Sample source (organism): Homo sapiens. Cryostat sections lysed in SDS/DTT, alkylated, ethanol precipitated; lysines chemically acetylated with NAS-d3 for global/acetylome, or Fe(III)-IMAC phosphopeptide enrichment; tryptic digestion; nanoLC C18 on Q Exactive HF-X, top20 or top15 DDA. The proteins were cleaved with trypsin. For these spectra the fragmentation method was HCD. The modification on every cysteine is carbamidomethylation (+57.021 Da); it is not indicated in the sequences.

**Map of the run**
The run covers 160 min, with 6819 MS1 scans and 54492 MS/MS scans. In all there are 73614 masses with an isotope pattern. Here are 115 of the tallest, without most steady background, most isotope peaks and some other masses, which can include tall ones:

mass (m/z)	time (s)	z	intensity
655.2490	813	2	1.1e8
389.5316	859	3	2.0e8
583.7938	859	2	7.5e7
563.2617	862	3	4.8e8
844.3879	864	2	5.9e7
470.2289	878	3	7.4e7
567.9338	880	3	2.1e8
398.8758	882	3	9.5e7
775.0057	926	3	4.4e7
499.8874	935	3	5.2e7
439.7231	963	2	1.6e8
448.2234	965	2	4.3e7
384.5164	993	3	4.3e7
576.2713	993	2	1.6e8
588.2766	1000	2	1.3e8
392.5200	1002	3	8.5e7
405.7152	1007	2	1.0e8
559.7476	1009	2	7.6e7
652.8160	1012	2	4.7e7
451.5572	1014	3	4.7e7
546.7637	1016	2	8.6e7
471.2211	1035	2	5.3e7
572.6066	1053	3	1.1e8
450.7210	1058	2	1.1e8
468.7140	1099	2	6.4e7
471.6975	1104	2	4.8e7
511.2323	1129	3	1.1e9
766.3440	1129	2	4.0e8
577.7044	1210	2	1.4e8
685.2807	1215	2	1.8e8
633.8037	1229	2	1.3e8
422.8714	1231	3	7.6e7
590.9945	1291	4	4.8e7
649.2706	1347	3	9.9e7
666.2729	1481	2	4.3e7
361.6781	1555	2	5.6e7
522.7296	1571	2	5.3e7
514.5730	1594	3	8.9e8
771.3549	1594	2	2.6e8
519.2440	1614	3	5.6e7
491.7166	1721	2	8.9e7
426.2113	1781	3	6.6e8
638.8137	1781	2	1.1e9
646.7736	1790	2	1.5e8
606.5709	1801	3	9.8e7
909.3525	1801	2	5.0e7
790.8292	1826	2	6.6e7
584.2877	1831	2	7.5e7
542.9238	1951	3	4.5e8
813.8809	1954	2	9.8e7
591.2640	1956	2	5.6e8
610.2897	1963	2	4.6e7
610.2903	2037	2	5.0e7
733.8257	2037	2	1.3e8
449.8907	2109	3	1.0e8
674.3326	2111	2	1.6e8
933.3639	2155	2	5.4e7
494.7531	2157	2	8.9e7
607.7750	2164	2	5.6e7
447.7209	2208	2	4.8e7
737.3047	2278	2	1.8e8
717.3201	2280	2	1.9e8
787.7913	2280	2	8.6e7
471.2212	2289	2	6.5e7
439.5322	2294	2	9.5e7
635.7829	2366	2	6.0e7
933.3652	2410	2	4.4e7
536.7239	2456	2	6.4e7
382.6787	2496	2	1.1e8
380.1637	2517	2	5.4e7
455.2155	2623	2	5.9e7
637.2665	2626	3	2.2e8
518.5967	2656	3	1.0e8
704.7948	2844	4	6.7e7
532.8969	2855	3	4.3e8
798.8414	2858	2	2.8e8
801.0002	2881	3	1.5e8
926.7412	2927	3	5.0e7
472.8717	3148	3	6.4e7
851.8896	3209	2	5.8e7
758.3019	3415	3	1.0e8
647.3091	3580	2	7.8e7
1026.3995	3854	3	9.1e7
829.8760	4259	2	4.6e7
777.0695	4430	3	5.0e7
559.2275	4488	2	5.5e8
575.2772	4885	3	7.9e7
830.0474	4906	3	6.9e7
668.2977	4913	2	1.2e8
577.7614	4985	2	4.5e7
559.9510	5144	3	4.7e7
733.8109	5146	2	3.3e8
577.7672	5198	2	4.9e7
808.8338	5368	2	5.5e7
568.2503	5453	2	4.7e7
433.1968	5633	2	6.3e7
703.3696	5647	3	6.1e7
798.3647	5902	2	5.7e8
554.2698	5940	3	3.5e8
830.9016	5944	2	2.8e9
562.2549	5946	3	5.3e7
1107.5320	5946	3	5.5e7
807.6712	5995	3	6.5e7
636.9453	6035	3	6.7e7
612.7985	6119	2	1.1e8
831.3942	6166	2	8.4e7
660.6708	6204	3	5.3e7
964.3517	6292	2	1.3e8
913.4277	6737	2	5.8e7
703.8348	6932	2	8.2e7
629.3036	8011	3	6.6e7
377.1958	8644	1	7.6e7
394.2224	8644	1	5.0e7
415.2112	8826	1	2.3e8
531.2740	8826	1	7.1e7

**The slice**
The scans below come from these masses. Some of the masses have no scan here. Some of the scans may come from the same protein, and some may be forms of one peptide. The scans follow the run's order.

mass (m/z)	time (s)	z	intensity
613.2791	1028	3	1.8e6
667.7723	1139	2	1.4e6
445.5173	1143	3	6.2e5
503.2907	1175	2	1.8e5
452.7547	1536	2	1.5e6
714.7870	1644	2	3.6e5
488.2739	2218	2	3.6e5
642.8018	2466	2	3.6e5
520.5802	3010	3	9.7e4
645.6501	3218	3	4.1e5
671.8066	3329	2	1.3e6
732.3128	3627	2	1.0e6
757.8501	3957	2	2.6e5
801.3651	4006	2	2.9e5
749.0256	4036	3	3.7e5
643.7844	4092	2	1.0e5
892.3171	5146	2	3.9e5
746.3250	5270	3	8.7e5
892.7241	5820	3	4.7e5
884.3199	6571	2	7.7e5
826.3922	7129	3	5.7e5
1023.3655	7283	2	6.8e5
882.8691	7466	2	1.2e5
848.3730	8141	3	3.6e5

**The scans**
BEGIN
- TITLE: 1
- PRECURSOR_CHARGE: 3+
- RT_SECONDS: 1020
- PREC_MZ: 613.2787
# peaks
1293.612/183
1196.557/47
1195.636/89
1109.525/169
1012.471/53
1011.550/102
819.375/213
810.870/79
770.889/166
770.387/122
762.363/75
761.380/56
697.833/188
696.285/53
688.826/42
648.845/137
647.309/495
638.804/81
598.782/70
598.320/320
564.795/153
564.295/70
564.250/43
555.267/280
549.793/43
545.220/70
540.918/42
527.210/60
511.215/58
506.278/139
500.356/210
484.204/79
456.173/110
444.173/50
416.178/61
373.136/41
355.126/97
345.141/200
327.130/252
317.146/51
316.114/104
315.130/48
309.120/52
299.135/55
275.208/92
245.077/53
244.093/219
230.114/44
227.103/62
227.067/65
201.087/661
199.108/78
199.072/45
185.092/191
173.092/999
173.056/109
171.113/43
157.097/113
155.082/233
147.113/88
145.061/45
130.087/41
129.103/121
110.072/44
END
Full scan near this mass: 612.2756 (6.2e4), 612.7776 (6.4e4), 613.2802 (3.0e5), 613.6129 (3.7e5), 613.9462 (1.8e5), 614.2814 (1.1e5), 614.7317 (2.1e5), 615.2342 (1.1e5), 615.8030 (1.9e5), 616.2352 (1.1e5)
Labelled peaks: no ion series assigned
Top candidate: not identified

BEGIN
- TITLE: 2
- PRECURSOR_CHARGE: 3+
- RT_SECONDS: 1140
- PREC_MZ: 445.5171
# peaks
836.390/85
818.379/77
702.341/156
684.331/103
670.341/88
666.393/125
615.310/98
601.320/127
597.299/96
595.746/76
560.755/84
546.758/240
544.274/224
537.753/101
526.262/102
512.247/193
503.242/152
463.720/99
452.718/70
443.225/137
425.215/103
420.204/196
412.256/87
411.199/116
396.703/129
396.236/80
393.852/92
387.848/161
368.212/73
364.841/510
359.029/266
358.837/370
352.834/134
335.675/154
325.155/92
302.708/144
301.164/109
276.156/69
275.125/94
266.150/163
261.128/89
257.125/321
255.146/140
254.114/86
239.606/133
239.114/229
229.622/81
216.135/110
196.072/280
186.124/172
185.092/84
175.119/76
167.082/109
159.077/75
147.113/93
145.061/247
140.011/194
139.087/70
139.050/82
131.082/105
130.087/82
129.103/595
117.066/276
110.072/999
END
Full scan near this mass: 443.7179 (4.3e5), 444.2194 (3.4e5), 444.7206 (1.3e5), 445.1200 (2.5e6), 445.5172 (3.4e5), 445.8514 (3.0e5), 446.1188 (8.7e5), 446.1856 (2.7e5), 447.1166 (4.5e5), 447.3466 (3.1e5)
Labelled peaks:
mz,ion
257.125,y2
443.225,y4
544.274,y5
615.310,y6
702.341,y7
420.204,y8^2+
463.720,y9^2+
512.247,y10^2+
595.746,y11^2+
145.061,b2
239.114,y2-18
425.215,y4-18
526.262,y5-18
597.299,y6-18
684.331,y7-18
411.199,y8-18^2+
503.242,y10-18^2+
546.758,y11-98^2+
117.066,a2
131.082,int SA-28
159.077,int SA
167.082,int PS-18
185.092,int PS
110.072,imm. H
Top candidate: GSS(+79.97)PSHSATSVHT
Match probability: 0.95

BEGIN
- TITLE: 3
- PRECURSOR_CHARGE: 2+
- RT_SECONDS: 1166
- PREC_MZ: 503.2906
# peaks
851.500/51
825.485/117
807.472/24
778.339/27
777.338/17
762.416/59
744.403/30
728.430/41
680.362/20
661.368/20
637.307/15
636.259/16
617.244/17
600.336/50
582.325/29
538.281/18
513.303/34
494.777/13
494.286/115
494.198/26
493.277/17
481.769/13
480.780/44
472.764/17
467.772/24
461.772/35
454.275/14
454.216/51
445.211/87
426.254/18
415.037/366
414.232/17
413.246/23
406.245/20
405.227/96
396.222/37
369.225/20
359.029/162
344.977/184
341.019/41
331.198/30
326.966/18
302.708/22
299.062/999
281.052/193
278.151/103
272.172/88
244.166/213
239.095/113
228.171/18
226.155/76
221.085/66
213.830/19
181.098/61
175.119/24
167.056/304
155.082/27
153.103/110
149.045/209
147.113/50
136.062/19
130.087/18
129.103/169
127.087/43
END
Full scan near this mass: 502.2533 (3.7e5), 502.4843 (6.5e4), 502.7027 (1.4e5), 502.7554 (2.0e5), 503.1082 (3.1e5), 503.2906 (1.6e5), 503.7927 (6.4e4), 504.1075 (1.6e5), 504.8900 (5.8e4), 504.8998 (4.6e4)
Labelled peaks:
mz,ion
147.113,y1
244.166,y2
513.303,y5
600.336,y6
728.430,y7
825.485,y8
413.246,y8^2+
461.772,y9^2+
181.098,b2
278.151,b3
406.245,b4
493.277,b5
661.368,b7
762.416,b8
129.103,y1-18
130.087,y1-17
226.155,y2-18
582.325,y6-18
807.472,y8-18
744.403,b8-18
153.103,a2
494.286,parent-18^2+
494.777,parent-17^2+
Top candidate: T(-18.01)PPKSPATPK
Match probability: 0.90

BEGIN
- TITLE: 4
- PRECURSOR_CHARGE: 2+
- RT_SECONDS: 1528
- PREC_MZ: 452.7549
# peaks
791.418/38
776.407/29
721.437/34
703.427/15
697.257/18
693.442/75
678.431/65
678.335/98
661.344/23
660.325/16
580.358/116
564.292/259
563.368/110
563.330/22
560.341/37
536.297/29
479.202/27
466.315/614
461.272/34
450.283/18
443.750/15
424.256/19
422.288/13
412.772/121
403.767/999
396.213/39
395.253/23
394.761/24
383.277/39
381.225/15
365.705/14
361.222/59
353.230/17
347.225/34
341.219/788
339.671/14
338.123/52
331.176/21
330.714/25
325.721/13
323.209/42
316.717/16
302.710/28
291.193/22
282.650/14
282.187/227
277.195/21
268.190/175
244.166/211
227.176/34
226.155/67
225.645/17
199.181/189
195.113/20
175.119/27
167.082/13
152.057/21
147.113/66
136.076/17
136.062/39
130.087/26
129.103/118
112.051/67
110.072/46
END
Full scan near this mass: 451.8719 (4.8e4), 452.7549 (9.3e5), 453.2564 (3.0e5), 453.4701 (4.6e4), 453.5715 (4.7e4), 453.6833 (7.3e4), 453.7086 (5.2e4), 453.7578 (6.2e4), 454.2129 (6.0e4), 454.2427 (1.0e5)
Labelled peaks:
mz,ion
147.113,y1
244.166,y2
341.219,y3
678.335,y5
339.671,y5^2+
791.418,y6
396.213,y6^2+
227.176,b2
383.277,b3
564.292,b4
282.650,b4^2+
661.344,b5
331.176,b5^2+
129.103,y1-18
130.087,y1-17
226.155,y2-18
323.209,y3-18
424.256,y4-98
580.358,y5-98
660.325,y5-18
693.442,y6-98
347.225,y6-98^2+
466.315,b4-98
563.368,b5-98
282.187,b5-98^2+
330.714,b6-98^2+
199.181,a2
536.297,a4
403.767,parent-98^2+
443.750,parent-18^2+
195.113,int PP
338.123,int RT(+79.97)
Top candidate: IIRT(+79.97)PPK
Match probability: 0.99

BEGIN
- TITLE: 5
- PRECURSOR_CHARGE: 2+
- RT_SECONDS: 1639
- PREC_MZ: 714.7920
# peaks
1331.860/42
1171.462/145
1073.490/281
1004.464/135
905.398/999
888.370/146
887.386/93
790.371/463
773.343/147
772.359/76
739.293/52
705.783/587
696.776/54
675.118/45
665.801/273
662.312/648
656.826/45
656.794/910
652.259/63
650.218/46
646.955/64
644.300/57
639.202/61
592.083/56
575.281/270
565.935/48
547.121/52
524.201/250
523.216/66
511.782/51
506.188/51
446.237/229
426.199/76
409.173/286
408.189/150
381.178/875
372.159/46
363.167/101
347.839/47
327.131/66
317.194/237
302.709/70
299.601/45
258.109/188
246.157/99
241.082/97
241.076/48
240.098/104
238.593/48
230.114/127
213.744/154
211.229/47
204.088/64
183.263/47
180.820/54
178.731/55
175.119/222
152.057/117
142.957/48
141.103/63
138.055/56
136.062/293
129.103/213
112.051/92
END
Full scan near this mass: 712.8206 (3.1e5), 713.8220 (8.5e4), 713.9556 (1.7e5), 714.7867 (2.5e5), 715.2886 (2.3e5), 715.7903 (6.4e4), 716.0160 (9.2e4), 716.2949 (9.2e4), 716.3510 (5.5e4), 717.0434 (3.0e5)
Labelled peaks:
mz,ion
175.119,y1
246.157,y2
317.194,y3
446.237,y4
575.281,y5
662.312,y6
790.371,y7
905.398,y8
1004.464,y9
1171.462,y10
258.109,b2
639.202,b5
644.300,y6-18
772.359,y7-18
773.343,y7-17
887.386,y8-18
888.370,y8-17
1073.490,y10-98
240.098,b2-18
241.082,b2-17
327.131,b3-98
426.199,b4-98
230.114,a2
665.801,parent-98^2+
705.783,parent-18^2+
Top candidate: QES(+79.97)VDQSEEAAR
Match probability: 0.90

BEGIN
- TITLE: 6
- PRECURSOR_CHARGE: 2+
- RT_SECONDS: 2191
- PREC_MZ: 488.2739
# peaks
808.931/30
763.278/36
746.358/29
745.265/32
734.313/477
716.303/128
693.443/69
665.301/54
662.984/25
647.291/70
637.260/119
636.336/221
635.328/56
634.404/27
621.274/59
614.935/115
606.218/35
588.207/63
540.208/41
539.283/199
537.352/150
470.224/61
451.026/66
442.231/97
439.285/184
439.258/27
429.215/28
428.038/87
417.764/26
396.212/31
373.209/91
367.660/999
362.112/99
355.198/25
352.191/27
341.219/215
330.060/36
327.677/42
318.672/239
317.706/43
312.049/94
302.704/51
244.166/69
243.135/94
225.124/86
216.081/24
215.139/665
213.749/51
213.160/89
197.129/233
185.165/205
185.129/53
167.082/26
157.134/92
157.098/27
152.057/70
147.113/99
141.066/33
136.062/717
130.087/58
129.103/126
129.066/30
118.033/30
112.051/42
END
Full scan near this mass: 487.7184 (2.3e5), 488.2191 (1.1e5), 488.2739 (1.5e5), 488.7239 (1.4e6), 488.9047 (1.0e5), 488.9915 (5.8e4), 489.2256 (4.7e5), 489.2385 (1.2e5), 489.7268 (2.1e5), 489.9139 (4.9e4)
Relative to scan 4, the neutral mass is about 71.04 Da heavier. Shared peaks include that scan's y1, y2, y3 and y6^2+. Shifted by that mass: that scan's b4 to 635.328 (b5 here).
Labelled peaks:
mz,ion
147.113,y1
244.166,y2
341.219,y3
396.212,y6^2+
185.129,b2
635.328,b5
129.103,y1-18
130.087,y1-17
693.443,y6-98
537.352,b5-98
634.404,b6-98
317.706,b6-98^2+
157.134,a2
439.285,parent-98^2+
Top candidate: AIIRT(+79.97)PPK
Match probability: 0.70

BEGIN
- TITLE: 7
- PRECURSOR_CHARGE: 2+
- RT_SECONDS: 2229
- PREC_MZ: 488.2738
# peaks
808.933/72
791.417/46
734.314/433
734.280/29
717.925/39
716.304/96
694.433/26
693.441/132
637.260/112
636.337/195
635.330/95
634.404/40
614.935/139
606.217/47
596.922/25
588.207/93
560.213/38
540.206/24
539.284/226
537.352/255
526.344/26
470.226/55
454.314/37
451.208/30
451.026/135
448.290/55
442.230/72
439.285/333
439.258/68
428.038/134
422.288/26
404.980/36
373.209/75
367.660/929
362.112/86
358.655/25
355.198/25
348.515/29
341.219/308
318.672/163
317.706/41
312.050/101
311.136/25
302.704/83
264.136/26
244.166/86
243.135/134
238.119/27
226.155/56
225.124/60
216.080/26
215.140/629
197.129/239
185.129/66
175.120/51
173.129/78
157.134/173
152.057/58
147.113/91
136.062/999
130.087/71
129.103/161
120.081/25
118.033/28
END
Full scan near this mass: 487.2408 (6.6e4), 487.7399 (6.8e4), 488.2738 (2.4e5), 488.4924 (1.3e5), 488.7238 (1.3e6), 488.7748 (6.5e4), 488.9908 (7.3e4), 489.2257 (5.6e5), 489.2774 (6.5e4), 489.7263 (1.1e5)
Relative to scan 4, this peptide measures about 71.04 Da heavier. Shared peaks include scan 4's y1, y2, y3 and y6. Moved by the same mass: that scan's b3 to 454.314 (b4 here), b4 to 635.330 (b5 here).
Labelled peaks:
mz,ion
147.113,y1
244.166,y2
341.219,y3
791.417,y6
185.129,b2
454.314,b4
635.330,b5
129.103,y1-18
130.087,y1-17
226.155,y2-18
693.441,y6-98
537.352,b5-98
634.404,b6-98
317.706,b6-98^2+
157.134,a2
439.285,parent-98^2+
451.208,int IRT(+79.97)
Top candidate: AIIRT(+79.97)PPK
Match probability: 0.99

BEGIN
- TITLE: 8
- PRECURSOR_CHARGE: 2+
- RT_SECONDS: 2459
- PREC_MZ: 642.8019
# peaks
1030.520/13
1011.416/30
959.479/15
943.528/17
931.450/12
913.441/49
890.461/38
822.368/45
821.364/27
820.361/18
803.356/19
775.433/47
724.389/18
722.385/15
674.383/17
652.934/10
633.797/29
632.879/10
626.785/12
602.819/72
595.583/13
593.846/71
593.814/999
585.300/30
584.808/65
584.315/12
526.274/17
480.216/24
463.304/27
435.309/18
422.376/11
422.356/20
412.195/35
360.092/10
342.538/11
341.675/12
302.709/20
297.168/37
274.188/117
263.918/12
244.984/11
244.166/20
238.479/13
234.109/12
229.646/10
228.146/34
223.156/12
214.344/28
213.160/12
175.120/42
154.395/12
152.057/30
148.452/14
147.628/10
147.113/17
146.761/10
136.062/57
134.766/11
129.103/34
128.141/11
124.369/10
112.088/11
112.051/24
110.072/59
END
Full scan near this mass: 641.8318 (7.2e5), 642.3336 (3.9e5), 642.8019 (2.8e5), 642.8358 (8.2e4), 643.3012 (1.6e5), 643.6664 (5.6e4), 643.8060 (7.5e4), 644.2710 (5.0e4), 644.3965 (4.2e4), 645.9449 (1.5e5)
Labelled peaks:
mz,ion
175.120,y1
274.188,y2
674.383,y6
775.433,y7
890.461,y8
228.146,b2
1011.416,b9
959.479,y9-98
1030.520,y10-98
297.168,b3-98
412.195,b4-98
913.441,b9-98
593.814,parent-98^2+
633.797,parent-18^2+
112.088,imm. R-17
Top candidate: RAS(+79.97)DTLSAEVR
Match probability: 0.99

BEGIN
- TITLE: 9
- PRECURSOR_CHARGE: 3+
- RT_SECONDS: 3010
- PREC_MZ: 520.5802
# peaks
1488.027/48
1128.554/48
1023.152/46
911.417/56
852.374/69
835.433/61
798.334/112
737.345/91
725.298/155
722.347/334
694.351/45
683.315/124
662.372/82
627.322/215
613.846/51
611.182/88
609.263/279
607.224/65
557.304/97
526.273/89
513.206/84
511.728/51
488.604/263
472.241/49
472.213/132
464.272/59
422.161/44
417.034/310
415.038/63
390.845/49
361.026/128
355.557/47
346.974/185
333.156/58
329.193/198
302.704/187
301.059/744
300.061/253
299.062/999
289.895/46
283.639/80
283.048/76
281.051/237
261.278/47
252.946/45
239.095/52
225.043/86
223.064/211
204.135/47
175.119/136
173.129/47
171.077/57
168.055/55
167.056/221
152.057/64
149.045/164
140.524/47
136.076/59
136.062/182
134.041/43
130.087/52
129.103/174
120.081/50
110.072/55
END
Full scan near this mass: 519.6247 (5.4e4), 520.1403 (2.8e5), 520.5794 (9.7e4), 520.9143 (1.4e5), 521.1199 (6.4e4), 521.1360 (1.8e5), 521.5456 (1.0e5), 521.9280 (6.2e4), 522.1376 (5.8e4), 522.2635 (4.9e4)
Labelled peaks:
mz,ion
175.119,y1
329.193,y3
725.298,y6
609.263,b6
722.347,b7
835.433,b8
526.273,y5-98
607.224,y5-17
627.322,y6-98
694.351,a7
110.072,imm. H
Top candidate: VDHGAEIITQS(+79.97)PGR
Match probability: 0.90

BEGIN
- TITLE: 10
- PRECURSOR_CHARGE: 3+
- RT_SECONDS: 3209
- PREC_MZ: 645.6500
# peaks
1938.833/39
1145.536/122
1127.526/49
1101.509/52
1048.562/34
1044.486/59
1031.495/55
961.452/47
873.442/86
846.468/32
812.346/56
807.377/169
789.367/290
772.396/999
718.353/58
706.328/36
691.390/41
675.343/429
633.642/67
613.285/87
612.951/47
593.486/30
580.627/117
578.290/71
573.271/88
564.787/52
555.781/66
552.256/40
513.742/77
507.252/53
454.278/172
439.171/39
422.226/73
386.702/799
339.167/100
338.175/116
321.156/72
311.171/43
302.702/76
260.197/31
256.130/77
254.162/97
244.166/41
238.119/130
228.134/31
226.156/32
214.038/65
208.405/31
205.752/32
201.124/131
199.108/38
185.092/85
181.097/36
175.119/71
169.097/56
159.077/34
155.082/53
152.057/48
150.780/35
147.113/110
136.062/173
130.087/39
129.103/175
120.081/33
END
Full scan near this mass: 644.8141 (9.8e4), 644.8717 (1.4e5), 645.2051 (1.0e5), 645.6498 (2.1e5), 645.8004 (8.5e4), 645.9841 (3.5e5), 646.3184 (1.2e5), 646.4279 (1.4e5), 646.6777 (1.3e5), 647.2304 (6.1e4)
Labelled peaks:
mz,ion
175.119,y1
507.252,y5
578.290,y6
675.343,y7
338.175,y7^2+
772.396,y8
386.702,y8^2+
873.442,y9
564.787,y12^2+
439.171,b3
552.256,b4
706.328,b6
807.377,b7
961.452,b9
555.781,y12-18^2+
454.278,b4-98
789.367,b7-18
1044.486,b10-18
1145.536,b11-18
573.271,b11-18^2+
155.082,int PG
159.077,int GT
169.097,int PA
181.097,int TP-18
199.108,int TP
238.119,int PGT-18
256.130,int PGT
Top candidate: TRT(+79.97)LPGTPGTTPPAASSSR
Match probability: 0.60
Alternative assignments: T(+79.97)RTLPGTPGTTPPAASSSR (confidence 0.40)
Positional isomers that this scan does not fully resolve.

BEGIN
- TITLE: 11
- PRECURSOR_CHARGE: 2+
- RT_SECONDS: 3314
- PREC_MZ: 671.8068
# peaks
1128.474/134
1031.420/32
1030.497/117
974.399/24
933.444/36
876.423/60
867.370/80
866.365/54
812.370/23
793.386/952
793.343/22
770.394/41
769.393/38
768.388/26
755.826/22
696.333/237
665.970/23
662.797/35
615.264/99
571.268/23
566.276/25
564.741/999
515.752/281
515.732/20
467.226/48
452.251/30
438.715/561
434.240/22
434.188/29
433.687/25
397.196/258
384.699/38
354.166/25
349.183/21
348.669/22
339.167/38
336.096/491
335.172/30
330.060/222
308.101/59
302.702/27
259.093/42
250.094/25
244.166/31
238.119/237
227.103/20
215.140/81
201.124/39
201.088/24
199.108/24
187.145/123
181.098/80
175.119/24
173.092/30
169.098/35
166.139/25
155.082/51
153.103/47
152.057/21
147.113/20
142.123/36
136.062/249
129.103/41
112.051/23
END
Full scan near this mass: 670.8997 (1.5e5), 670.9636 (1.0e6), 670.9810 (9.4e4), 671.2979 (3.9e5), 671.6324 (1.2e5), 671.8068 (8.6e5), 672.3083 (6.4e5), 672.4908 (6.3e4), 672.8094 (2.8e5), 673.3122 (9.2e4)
Labelled peaks:
mz,ion
175.119,y1
349.183,y3
696.333,y6
348.669,y6^2+
793.386,y7
397.196,y7^2+
974.399,y8
1031.420,y9
1128.474,y10
564.741,y10^2+
615.264,y11^2+
215.140,b2
876.423,y8-98
438.715,y8-98^2+
933.444,y9-98
467.226,y9-98^2+
1030.497,y10-98
515.752,y10-98^2+
566.276,y11-98^2+
452.251,b5-98
187.145,a2
662.797,parent-18^2+
155.082,int PG
181.098,int TP-18
199.108,int TP
336.096,int PGT(+79.97)
Top candidate: ITPGT(+79.97)PPSYSSR
Match probability: 0.99

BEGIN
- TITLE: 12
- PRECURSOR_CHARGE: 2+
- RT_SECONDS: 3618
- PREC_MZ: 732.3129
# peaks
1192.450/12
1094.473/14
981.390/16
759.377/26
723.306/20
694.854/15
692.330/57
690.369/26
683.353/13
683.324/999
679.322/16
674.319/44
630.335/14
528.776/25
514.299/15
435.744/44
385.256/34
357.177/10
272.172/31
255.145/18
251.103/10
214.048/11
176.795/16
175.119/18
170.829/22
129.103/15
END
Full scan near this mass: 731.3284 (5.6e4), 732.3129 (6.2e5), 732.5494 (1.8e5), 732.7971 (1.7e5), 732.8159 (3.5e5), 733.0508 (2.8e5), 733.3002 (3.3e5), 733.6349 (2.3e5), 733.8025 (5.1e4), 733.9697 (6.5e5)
Labelled peaks:
mz,ion
175.119,y1
272.172,y2
385.256,y3
514.299,y4
435.744,y7^2+
528.776,y9^2+
1192.450,b10
255.145,y2-17
981.390,b9-98
1094.473,b10-98
683.324,parent-98^2+
723.306,parent-18^2+
Top candidate: (-17.03)-QES(+79.97)ADRAEELPR
Match probability: 0.99

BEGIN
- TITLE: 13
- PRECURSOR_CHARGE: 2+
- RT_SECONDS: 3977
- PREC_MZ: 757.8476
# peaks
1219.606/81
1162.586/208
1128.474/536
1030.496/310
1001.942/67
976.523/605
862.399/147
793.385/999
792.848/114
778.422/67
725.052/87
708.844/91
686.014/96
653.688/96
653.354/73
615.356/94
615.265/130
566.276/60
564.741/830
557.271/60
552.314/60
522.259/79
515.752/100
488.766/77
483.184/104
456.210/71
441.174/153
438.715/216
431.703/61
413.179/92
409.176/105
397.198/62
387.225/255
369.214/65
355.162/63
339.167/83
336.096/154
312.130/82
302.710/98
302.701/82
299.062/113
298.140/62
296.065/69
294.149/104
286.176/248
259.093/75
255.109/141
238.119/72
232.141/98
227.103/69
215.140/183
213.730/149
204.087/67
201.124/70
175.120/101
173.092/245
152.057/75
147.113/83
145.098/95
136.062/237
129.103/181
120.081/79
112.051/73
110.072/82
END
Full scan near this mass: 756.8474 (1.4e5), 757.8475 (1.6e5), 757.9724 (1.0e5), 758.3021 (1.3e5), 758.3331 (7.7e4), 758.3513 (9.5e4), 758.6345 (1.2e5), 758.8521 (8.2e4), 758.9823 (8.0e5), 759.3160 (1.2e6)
Compared with scan 11, the neutral mass is about 172.08 Da heavier. Recurring here: scan 11's y1, y7, y7^2+, y10, y10^2+ and y11^2+. Moved by the same mass: that scan's b2 to 387.225 (b4 here).
Labelled peaks:
mz,ion
175.120,y1
793.385,y7
397.198,y7^2+
1128.474,y10
564.741,y10^2+
615.265,y11^2+
173.092,b2
286.176,b3
387.225,b4
438.715,y8-98^2+
1030.496,y10-98
515.752,y10-98^2+
566.276,y11-98^2+
369.214,b4-18
145.098,a2
215.140,int IT
336.096,int PGT(+79.97)
Top candidate: TAITPGT(+79.97)PPSYSSR
Match probability: 0.90

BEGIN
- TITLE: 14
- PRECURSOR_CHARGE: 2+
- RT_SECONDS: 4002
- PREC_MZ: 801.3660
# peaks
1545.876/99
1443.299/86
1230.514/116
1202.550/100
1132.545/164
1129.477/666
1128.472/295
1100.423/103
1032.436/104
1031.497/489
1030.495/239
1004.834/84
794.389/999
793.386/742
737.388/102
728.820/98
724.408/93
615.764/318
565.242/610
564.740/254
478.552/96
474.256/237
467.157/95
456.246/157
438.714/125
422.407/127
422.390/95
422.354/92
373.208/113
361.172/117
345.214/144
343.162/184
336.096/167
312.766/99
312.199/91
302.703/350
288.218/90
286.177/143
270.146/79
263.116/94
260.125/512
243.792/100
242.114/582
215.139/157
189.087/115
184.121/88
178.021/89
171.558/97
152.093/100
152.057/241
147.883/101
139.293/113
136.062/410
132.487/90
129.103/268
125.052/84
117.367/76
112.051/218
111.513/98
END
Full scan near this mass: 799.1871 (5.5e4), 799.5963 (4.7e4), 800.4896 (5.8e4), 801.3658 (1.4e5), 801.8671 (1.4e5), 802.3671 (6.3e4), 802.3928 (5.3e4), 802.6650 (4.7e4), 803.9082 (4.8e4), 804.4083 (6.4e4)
Relative to scan 13, the neutral mass is about 87.04 Da heavier. Shared peaks include that scan's y7, y10 and y10^2+. Moved by the same mass: that scan's b2 to 260.125 (b3 here), b3 to 373.208 (b4 here), b4 to 474.256 (b5 here).
Labelled peaks:
mz,ion
793.386,y7
1128.472,y10
564.740,y10^2+
189.087,b2
260.125,b3
373.208,b4
474.256,b5
438.714,y8-98^2+
1030.495,y10-98
242.114,b3-18
456.246,b5-18
345.214,a4
286.177,int TAI
336.096,int PGT(+79.97)
Top candidate: STAITPGT(+79.97)PPSYSSR
Match probability: 0.90

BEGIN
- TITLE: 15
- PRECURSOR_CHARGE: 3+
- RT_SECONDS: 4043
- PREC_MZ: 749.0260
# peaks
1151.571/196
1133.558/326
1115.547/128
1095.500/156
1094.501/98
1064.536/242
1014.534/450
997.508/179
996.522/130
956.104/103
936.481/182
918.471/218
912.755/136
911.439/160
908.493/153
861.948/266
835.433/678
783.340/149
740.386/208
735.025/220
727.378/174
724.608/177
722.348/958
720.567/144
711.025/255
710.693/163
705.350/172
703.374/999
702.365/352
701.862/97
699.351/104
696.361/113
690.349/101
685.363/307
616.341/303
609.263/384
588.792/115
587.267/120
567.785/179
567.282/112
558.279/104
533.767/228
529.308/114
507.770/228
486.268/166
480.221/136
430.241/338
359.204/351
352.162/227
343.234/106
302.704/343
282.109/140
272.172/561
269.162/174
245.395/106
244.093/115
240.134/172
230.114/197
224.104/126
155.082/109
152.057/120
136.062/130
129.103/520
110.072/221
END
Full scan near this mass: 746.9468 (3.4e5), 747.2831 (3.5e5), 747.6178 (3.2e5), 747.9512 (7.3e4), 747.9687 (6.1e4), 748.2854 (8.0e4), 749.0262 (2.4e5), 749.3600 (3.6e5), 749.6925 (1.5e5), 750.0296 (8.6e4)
Labelled peaks:
mz,ion
272.172,y2
359.204,y3
430.241,y4
529.308,y5
616.341,y6
703.374,y7
352.162,b3
480.221,b5
609.263,b6
722.348,b7
835.433,b8
936.481,b9
1064.536,b10
685.363,y7-18
996.522,y10-17
1133.558,b11-98
567.282,b11-98^2+
155.082,int PG
230.114,int TQ
110.072,imm. H
567.785,b11-98^2+ isotope
Top candidate: VDHGAEIITQS(+79.97)PGRSSVASPR selected as M+1
Match probability: 0.55
Alternative assignments: VDHGAEIITQ(+0.98)S(+79.97)PGRSSVASPR (confidence 0.20); VDHGAEIITQSPGRS(+79.97)SVASPR selected as M+1 (confidence 0.10)

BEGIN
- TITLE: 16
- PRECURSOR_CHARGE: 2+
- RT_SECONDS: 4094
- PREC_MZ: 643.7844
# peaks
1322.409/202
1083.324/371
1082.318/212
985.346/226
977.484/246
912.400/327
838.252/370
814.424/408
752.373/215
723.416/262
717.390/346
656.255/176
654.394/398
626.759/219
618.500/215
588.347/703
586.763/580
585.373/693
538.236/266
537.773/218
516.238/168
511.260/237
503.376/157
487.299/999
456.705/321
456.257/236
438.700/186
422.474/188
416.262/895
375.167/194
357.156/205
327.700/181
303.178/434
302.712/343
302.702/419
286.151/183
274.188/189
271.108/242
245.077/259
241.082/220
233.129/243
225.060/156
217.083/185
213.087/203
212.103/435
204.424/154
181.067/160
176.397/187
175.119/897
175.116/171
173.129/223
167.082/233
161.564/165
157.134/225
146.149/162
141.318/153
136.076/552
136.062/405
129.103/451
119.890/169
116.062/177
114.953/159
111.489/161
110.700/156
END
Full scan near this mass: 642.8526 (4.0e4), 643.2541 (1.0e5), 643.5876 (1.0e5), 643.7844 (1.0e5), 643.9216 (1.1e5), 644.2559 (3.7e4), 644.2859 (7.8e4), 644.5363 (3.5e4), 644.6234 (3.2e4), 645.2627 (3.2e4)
Labelled peaks:
mz,ion
175.119,y1
274.188,y2
585.373,y5
752.373,y6
912.400,y7
456.705,y7^2+
538.236,y8^2+
586.763,y9^2+
212.103,b2
375.167,b3
654.394,y6-98
327.700,y6-98^2+
814.424,y7-98
977.484,y8-98
537.773,y9-98^2+
357.156,b3-18
136.076,imm. Y
Top candidate: NPYCS(+79.97)PTLVR
Match probability: 0.99

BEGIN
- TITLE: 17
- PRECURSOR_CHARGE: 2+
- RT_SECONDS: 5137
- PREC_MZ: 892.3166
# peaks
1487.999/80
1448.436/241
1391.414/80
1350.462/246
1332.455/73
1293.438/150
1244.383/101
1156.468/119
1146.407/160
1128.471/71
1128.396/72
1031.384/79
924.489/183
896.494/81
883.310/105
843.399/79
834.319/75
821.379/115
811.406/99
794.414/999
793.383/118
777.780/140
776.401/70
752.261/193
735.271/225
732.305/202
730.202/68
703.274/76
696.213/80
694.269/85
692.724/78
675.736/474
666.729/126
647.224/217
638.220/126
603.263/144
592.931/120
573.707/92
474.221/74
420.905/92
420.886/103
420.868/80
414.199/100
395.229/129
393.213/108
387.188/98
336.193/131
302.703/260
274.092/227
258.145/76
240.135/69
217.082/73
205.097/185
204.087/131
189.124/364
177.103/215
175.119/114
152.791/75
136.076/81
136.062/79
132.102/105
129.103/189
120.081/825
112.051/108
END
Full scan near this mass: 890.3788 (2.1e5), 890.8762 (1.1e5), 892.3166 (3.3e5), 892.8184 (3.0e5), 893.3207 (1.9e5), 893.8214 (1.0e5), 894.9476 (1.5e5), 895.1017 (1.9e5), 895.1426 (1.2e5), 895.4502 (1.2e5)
Labelled peaks:
mz,ion
132.102,y1
189.124,y2
336.193,y3
393.213,y4
258.145,b2
387.188,b3
474.221,b4
603.263,b5
732.305,b6
1244.383,b10
1391.414,b11
696.213,b11^2+
1448.436,b12
240.135,b2-18
1031.384,b9-98
1146.407,b10-98
573.707,b10-98^2+
1293.438,b11-98
647.224,b11-98^2+
1350.462,b12-98
675.736,b12-98^2+
777.780,b14-98^2+
883.310,parent-18^2+
177.103,int GF-28
205.097,int GF
217.082,int ES
120.081,imm. F
Top candidate: KEESEES(+79.97)DDDM(+15.99)GFGL
Match probability: 0.99

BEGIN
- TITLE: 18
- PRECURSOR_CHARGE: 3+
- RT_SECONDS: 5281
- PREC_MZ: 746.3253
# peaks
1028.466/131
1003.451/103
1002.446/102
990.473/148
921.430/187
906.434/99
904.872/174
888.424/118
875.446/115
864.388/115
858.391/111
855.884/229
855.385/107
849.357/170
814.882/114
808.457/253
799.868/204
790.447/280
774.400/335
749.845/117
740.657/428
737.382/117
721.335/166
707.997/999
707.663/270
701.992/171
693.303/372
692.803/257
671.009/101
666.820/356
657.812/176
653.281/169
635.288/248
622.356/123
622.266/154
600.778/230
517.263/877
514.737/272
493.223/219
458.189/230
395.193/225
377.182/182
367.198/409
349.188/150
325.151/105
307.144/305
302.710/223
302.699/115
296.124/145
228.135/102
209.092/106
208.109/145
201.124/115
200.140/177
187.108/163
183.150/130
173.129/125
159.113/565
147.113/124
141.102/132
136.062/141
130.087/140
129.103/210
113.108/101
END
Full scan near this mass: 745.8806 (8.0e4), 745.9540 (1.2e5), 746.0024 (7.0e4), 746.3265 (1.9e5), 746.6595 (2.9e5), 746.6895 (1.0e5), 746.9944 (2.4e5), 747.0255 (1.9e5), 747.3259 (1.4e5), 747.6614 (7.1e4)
Labelled peaks:
mz,ion
147.113,y1
307.144,y2
493.223,y3
622.266,y4
721.335,y5
858.391,y6
1002.446,y8
600.778,y10^2+
129.103,y1-18
130.087,y1-17
635.288,y11-98^2+
692.803,y12-98^2+
799.868,y14-98^2+
864.388,y15-98^2+
904.872,y15-17^2+
208.109,b2-18
209.092,b2-17
296.124,b3-17
395.193,b4-17
737.382,b7-18
740.657,parent-17^3+
693.303,y12-98^2+ isotope
1003.451,y8 isotope
Top candidate: QPSVETLDS(+79.97)PTGSHVEWCK
Match probability: 0.98

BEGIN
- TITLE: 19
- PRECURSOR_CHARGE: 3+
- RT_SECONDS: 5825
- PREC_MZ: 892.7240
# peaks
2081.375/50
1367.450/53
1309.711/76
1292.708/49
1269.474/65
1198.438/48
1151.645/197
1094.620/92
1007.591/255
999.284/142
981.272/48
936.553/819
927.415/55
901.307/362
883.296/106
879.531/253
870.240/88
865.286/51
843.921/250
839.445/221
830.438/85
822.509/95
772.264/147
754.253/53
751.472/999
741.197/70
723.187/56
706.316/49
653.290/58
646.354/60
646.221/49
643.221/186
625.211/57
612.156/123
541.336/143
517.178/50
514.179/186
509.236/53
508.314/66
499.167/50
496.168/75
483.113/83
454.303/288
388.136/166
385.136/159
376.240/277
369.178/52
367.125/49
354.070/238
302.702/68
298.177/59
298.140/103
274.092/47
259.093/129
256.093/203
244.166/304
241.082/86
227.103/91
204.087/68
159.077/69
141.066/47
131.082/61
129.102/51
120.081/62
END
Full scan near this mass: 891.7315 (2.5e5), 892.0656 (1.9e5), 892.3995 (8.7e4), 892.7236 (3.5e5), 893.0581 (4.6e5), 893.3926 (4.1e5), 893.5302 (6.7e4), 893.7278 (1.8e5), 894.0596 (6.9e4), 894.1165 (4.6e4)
Labelled peaks:
mz,ion
244.166,y2
454.303,y4
541.336,y5
751.472,y7
376.240,y7^2+
822.509,y8
879.531,y9
936.553,y10
1007.591,y11
1094.620,y12
1151.645,y13
1309.711,y15
839.445,y19^2+
354.070,b3
483.113,b4
612.156,b5
741.197,b6
870.240,b7
999.284,b8
1367.450,b12
129.102,y1-18
646.354,y15-18^2+
830.438,y19-18^2+
256.093,b3-98
385.136,b4-98
514.179,b5-98
643.221,b6-98
723.187,b6-18
772.264,b7-98
901.307,b8-98
981.272,b8-18
1198.438,b11-98
1269.474,b12-98
131.082,int GT-28
141.066,int GT-18
159.077,int GT
227.103,int EP
241.082,int EE-18
259.093,int EE
298.140,int PEA
298.177,int PLS
369.178,int PEAA
388.136,int EEE
508.314,int PLSPL
517.178,int EEEE
Top candidate: S(+79.97)GEEEEEEPEAAGTGSAGGAPLSPLPK
Match probability: 0.99

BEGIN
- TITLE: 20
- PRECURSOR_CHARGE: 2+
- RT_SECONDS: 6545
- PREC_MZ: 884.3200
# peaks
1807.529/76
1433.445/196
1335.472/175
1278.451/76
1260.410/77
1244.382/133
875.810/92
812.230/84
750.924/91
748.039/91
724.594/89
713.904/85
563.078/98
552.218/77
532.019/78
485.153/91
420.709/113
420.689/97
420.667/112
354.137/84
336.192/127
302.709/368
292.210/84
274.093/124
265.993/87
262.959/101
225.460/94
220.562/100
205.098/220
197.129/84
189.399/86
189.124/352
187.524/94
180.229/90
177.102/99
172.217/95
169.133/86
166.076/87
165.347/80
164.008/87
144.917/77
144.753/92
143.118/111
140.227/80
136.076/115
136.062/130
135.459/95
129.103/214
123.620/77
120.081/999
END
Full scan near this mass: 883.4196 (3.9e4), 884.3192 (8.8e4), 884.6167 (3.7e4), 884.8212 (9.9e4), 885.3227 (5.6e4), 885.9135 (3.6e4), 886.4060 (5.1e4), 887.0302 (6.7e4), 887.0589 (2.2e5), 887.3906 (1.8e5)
Labelled peaks:
mz,ion
189.124,y2
336.192,y3
1244.382,b10
875.810,parent-17^2+
120.081,imm. F
Top candidate: KEESEES(+79.97)DDDMGFGL
Match probability: 0.35
Alternative assignments: KEES(+79.97)EESDDDMGFGL (confidence 0.25)
Positional isomers that this scan does not fully resolve.

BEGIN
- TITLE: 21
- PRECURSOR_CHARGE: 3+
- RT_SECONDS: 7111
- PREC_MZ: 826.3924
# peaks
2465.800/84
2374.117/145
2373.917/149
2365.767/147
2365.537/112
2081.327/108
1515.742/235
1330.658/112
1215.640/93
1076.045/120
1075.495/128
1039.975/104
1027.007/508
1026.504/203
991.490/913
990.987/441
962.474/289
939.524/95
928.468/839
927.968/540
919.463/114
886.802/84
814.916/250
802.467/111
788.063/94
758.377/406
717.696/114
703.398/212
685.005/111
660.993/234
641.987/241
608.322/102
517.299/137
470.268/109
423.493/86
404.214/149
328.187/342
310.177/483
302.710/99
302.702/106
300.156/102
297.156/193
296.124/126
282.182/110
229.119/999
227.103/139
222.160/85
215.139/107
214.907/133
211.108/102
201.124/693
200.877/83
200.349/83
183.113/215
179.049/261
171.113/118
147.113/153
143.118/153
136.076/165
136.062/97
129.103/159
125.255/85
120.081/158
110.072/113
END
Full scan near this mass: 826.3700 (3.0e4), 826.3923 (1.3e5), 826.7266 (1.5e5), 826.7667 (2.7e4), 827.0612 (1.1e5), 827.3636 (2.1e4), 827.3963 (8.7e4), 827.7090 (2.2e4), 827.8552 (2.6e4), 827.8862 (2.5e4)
Labelled peaks:
mz,ion
147.113,y1
404.214,y3
517.299,y4
703.398,y6
802.467,y7
939.524,y8
470.268,y8^2+
1215.640,y10
608.322,y10^2+
1330.658,y11
1515.742,y13
758.377,y13^2+
814.916,y14^2+
927.968,y16^2+
1039.975,y18^2+
1075.495,y19^2+
229.119,b2
328.187,b3
129.103,y1-18
919.463,y16-17^2+
962.474,y17-98^2+
990.987,y18-98^2+
1026.504,y19-98^2+
1076.045,y20-98^2+
211.108,b2-18
310.177,b3-18
201.124,a2
143.118,int VA-28
171.113,int VA
227.103,int PE
300.156,int ELG
110.072,imm. H
120.081,imm. F
928.468,y16^2+ isotope
991.490,y18-98^2+ isotope
Top candidate: EVVAGS(+79.97)PELGQDFEHVSVLQEK
Match probability: 0.99

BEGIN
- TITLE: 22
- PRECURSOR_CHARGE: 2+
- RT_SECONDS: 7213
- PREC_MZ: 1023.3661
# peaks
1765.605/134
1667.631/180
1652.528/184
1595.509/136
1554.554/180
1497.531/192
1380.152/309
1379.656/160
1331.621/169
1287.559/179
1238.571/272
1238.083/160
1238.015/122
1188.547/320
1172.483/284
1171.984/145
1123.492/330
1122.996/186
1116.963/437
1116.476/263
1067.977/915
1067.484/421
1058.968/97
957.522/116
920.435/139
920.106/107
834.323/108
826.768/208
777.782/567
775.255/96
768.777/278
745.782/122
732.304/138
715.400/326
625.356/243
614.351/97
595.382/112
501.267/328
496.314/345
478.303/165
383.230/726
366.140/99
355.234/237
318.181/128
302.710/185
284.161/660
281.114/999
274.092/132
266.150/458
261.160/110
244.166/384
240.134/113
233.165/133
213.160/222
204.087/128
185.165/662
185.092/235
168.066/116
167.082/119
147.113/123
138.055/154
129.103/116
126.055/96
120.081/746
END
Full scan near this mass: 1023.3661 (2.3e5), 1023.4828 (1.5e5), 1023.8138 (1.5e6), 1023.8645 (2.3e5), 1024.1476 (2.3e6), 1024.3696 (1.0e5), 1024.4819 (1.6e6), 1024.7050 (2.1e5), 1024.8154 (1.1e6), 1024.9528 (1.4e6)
Labelled peaks:
mz,ion
281.114,y2
732.304,b6
1595.509,b13
1652.528,b14
826.768,b14^2+
1765.605,b15
240.134,b2-18
1497.531,b13-98
1554.554,b14-98
777.782,b14-98^2+
1667.631,b15-98
834.323,b15-98^2+
318.181,int FGL
120.081,imm. F
Top candidate: KEESEES(+79.97)DDDM(+15.99)GFGLFD
Match probability: 0.90

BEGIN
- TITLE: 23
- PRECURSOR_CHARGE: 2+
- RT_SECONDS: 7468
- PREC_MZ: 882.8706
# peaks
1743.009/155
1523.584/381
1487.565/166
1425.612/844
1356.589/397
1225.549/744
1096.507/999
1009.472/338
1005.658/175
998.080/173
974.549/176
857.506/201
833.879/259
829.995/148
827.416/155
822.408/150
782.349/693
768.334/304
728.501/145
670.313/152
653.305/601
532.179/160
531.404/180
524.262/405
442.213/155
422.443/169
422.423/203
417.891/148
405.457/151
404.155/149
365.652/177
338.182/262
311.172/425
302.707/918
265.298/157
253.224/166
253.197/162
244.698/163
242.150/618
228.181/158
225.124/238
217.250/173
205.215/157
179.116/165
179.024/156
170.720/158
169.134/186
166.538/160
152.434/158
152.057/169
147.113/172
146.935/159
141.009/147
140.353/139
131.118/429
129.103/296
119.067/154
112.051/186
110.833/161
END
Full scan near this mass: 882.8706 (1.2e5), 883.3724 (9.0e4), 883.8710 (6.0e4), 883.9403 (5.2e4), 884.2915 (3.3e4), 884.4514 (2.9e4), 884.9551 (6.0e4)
Labelled peaks:
mz,ion
338.182,y2
524.262,y3
653.305,y4
782.349,y5
1009.472,y7
1096.507,y8
1225.549,y9
1356.589,y10
1523.584,y11
242.150,b2
1425.612,y11-98
225.124,b2-17
311.172,b3-98
442.213,b4-98
833.879,parent-98^2+
Top candidate: LQS(+79.97)MESQVEEWYR
Match probability: 0.99

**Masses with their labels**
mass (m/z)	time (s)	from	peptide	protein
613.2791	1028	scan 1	unknown	-
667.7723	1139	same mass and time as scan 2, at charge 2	GSS(+79.97)PSHSATSVHT	MTMR1
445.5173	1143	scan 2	GSS(+79.97)PSHSATSVHT	MTMR1
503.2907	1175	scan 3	T(-18.01)PPKSPATPK	MAP2
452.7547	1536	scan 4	IIRT(+79.97)PPK	MAP2
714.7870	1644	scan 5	QES(+79.97)VDQSEEAAR	SPTBN4
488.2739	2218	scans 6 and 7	AIIRT(+79.97)PPK	MAP2
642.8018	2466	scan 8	RAS(+79.97)DTLSAEVR	SPTBN4
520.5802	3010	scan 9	VDHGAEIITQS(+79.97)PGR	MAP2
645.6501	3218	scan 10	TRT(+79.97)LPGTPGTTPPAASSSR (site uncertain)	DMWD
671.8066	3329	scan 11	ITPGT(+79.97)PPSYSSR	MAP2
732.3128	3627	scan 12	(-17.03)-QES(+79.97)ADRAEELPR	SPTBN4
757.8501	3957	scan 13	TAITPGT(+79.97)PPSYSSR	MAP2
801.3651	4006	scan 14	STAITPGT(+79.97)PPSYSSR	MAP2
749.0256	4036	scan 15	VDHGAEIITQS(+79.97)PGRSSVASPR selected as M+1 (modification uncertain)	MAP2
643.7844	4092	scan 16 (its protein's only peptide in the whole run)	NPYCS(+79.97)PTLVR	SH2D5 (rests on one peptide)
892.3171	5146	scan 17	KEESEES(+79.97)DDDM(+15.99)GFGL	RPLP2 (or a close relative)
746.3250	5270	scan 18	QPSVETLDS(+79.97)PTGSHVEWCK	MTMR1
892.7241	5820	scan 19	S(+79.97)GEEEEEEPEAAGTGSAGGAPLSPLPK	DMWD
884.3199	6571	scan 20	KEESEES(+79.97)DDDMGFGL (only a guess)	RPLP2 (or a close relative), if the peptide is right
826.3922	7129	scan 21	EVVAGS(+79.97)PELGQDFEHVSVLQEK	SPTBN4
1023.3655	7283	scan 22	KEESEES(+79.97)DDDM(+15.99)GFGLFD	RPLP2 (or a close relative)
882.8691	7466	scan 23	LQS(+79.97)MESQVEEWYR	SPTBN4
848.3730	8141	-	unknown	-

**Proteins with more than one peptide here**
- Scans 2 and 18: 2 peptides of Phosphatidylinositol-3-phosphate phosphatase MTMR1 (MTMR1, Q13613). These scans cover residues 41-59 and 651-663 of its 665 residues.
- Scans 3, 4, 7, 9, 11, 13, 14 and 15: 8 peptides of Microtubule-associated protein 2 (MAP2, P11137). These scans cover residues 1598-1612, 1645-1658 and 1772-1792 of its 1827 residues. Scan 6 may belong here too.
- Scans 5, 8, 12, 21 and 23: 5 peptides of Spectrin beta chain, non-erythrocytic 4 (SPTBN4, Q9H254). These scans cover residues 1452-1464, 1747-1768, 2163-2173, 2234-2245 and 2252-2263 of its 2564 residues.
- Scans 10 and 19: 2 peptides of Dystrophia myotonica WD repeat-containing protein (DMWD, Q09019). These scans cover residues 397-423 and 459-477 of its 674 residues.
- Scans 17 and 22: 2 peptides of Large ribosomal subunit protein P2 (RPLP2, P05387). These scans cover residues 99-115 of its 115 residues. Each could also come from a close relative. Scan 20 may belong here too.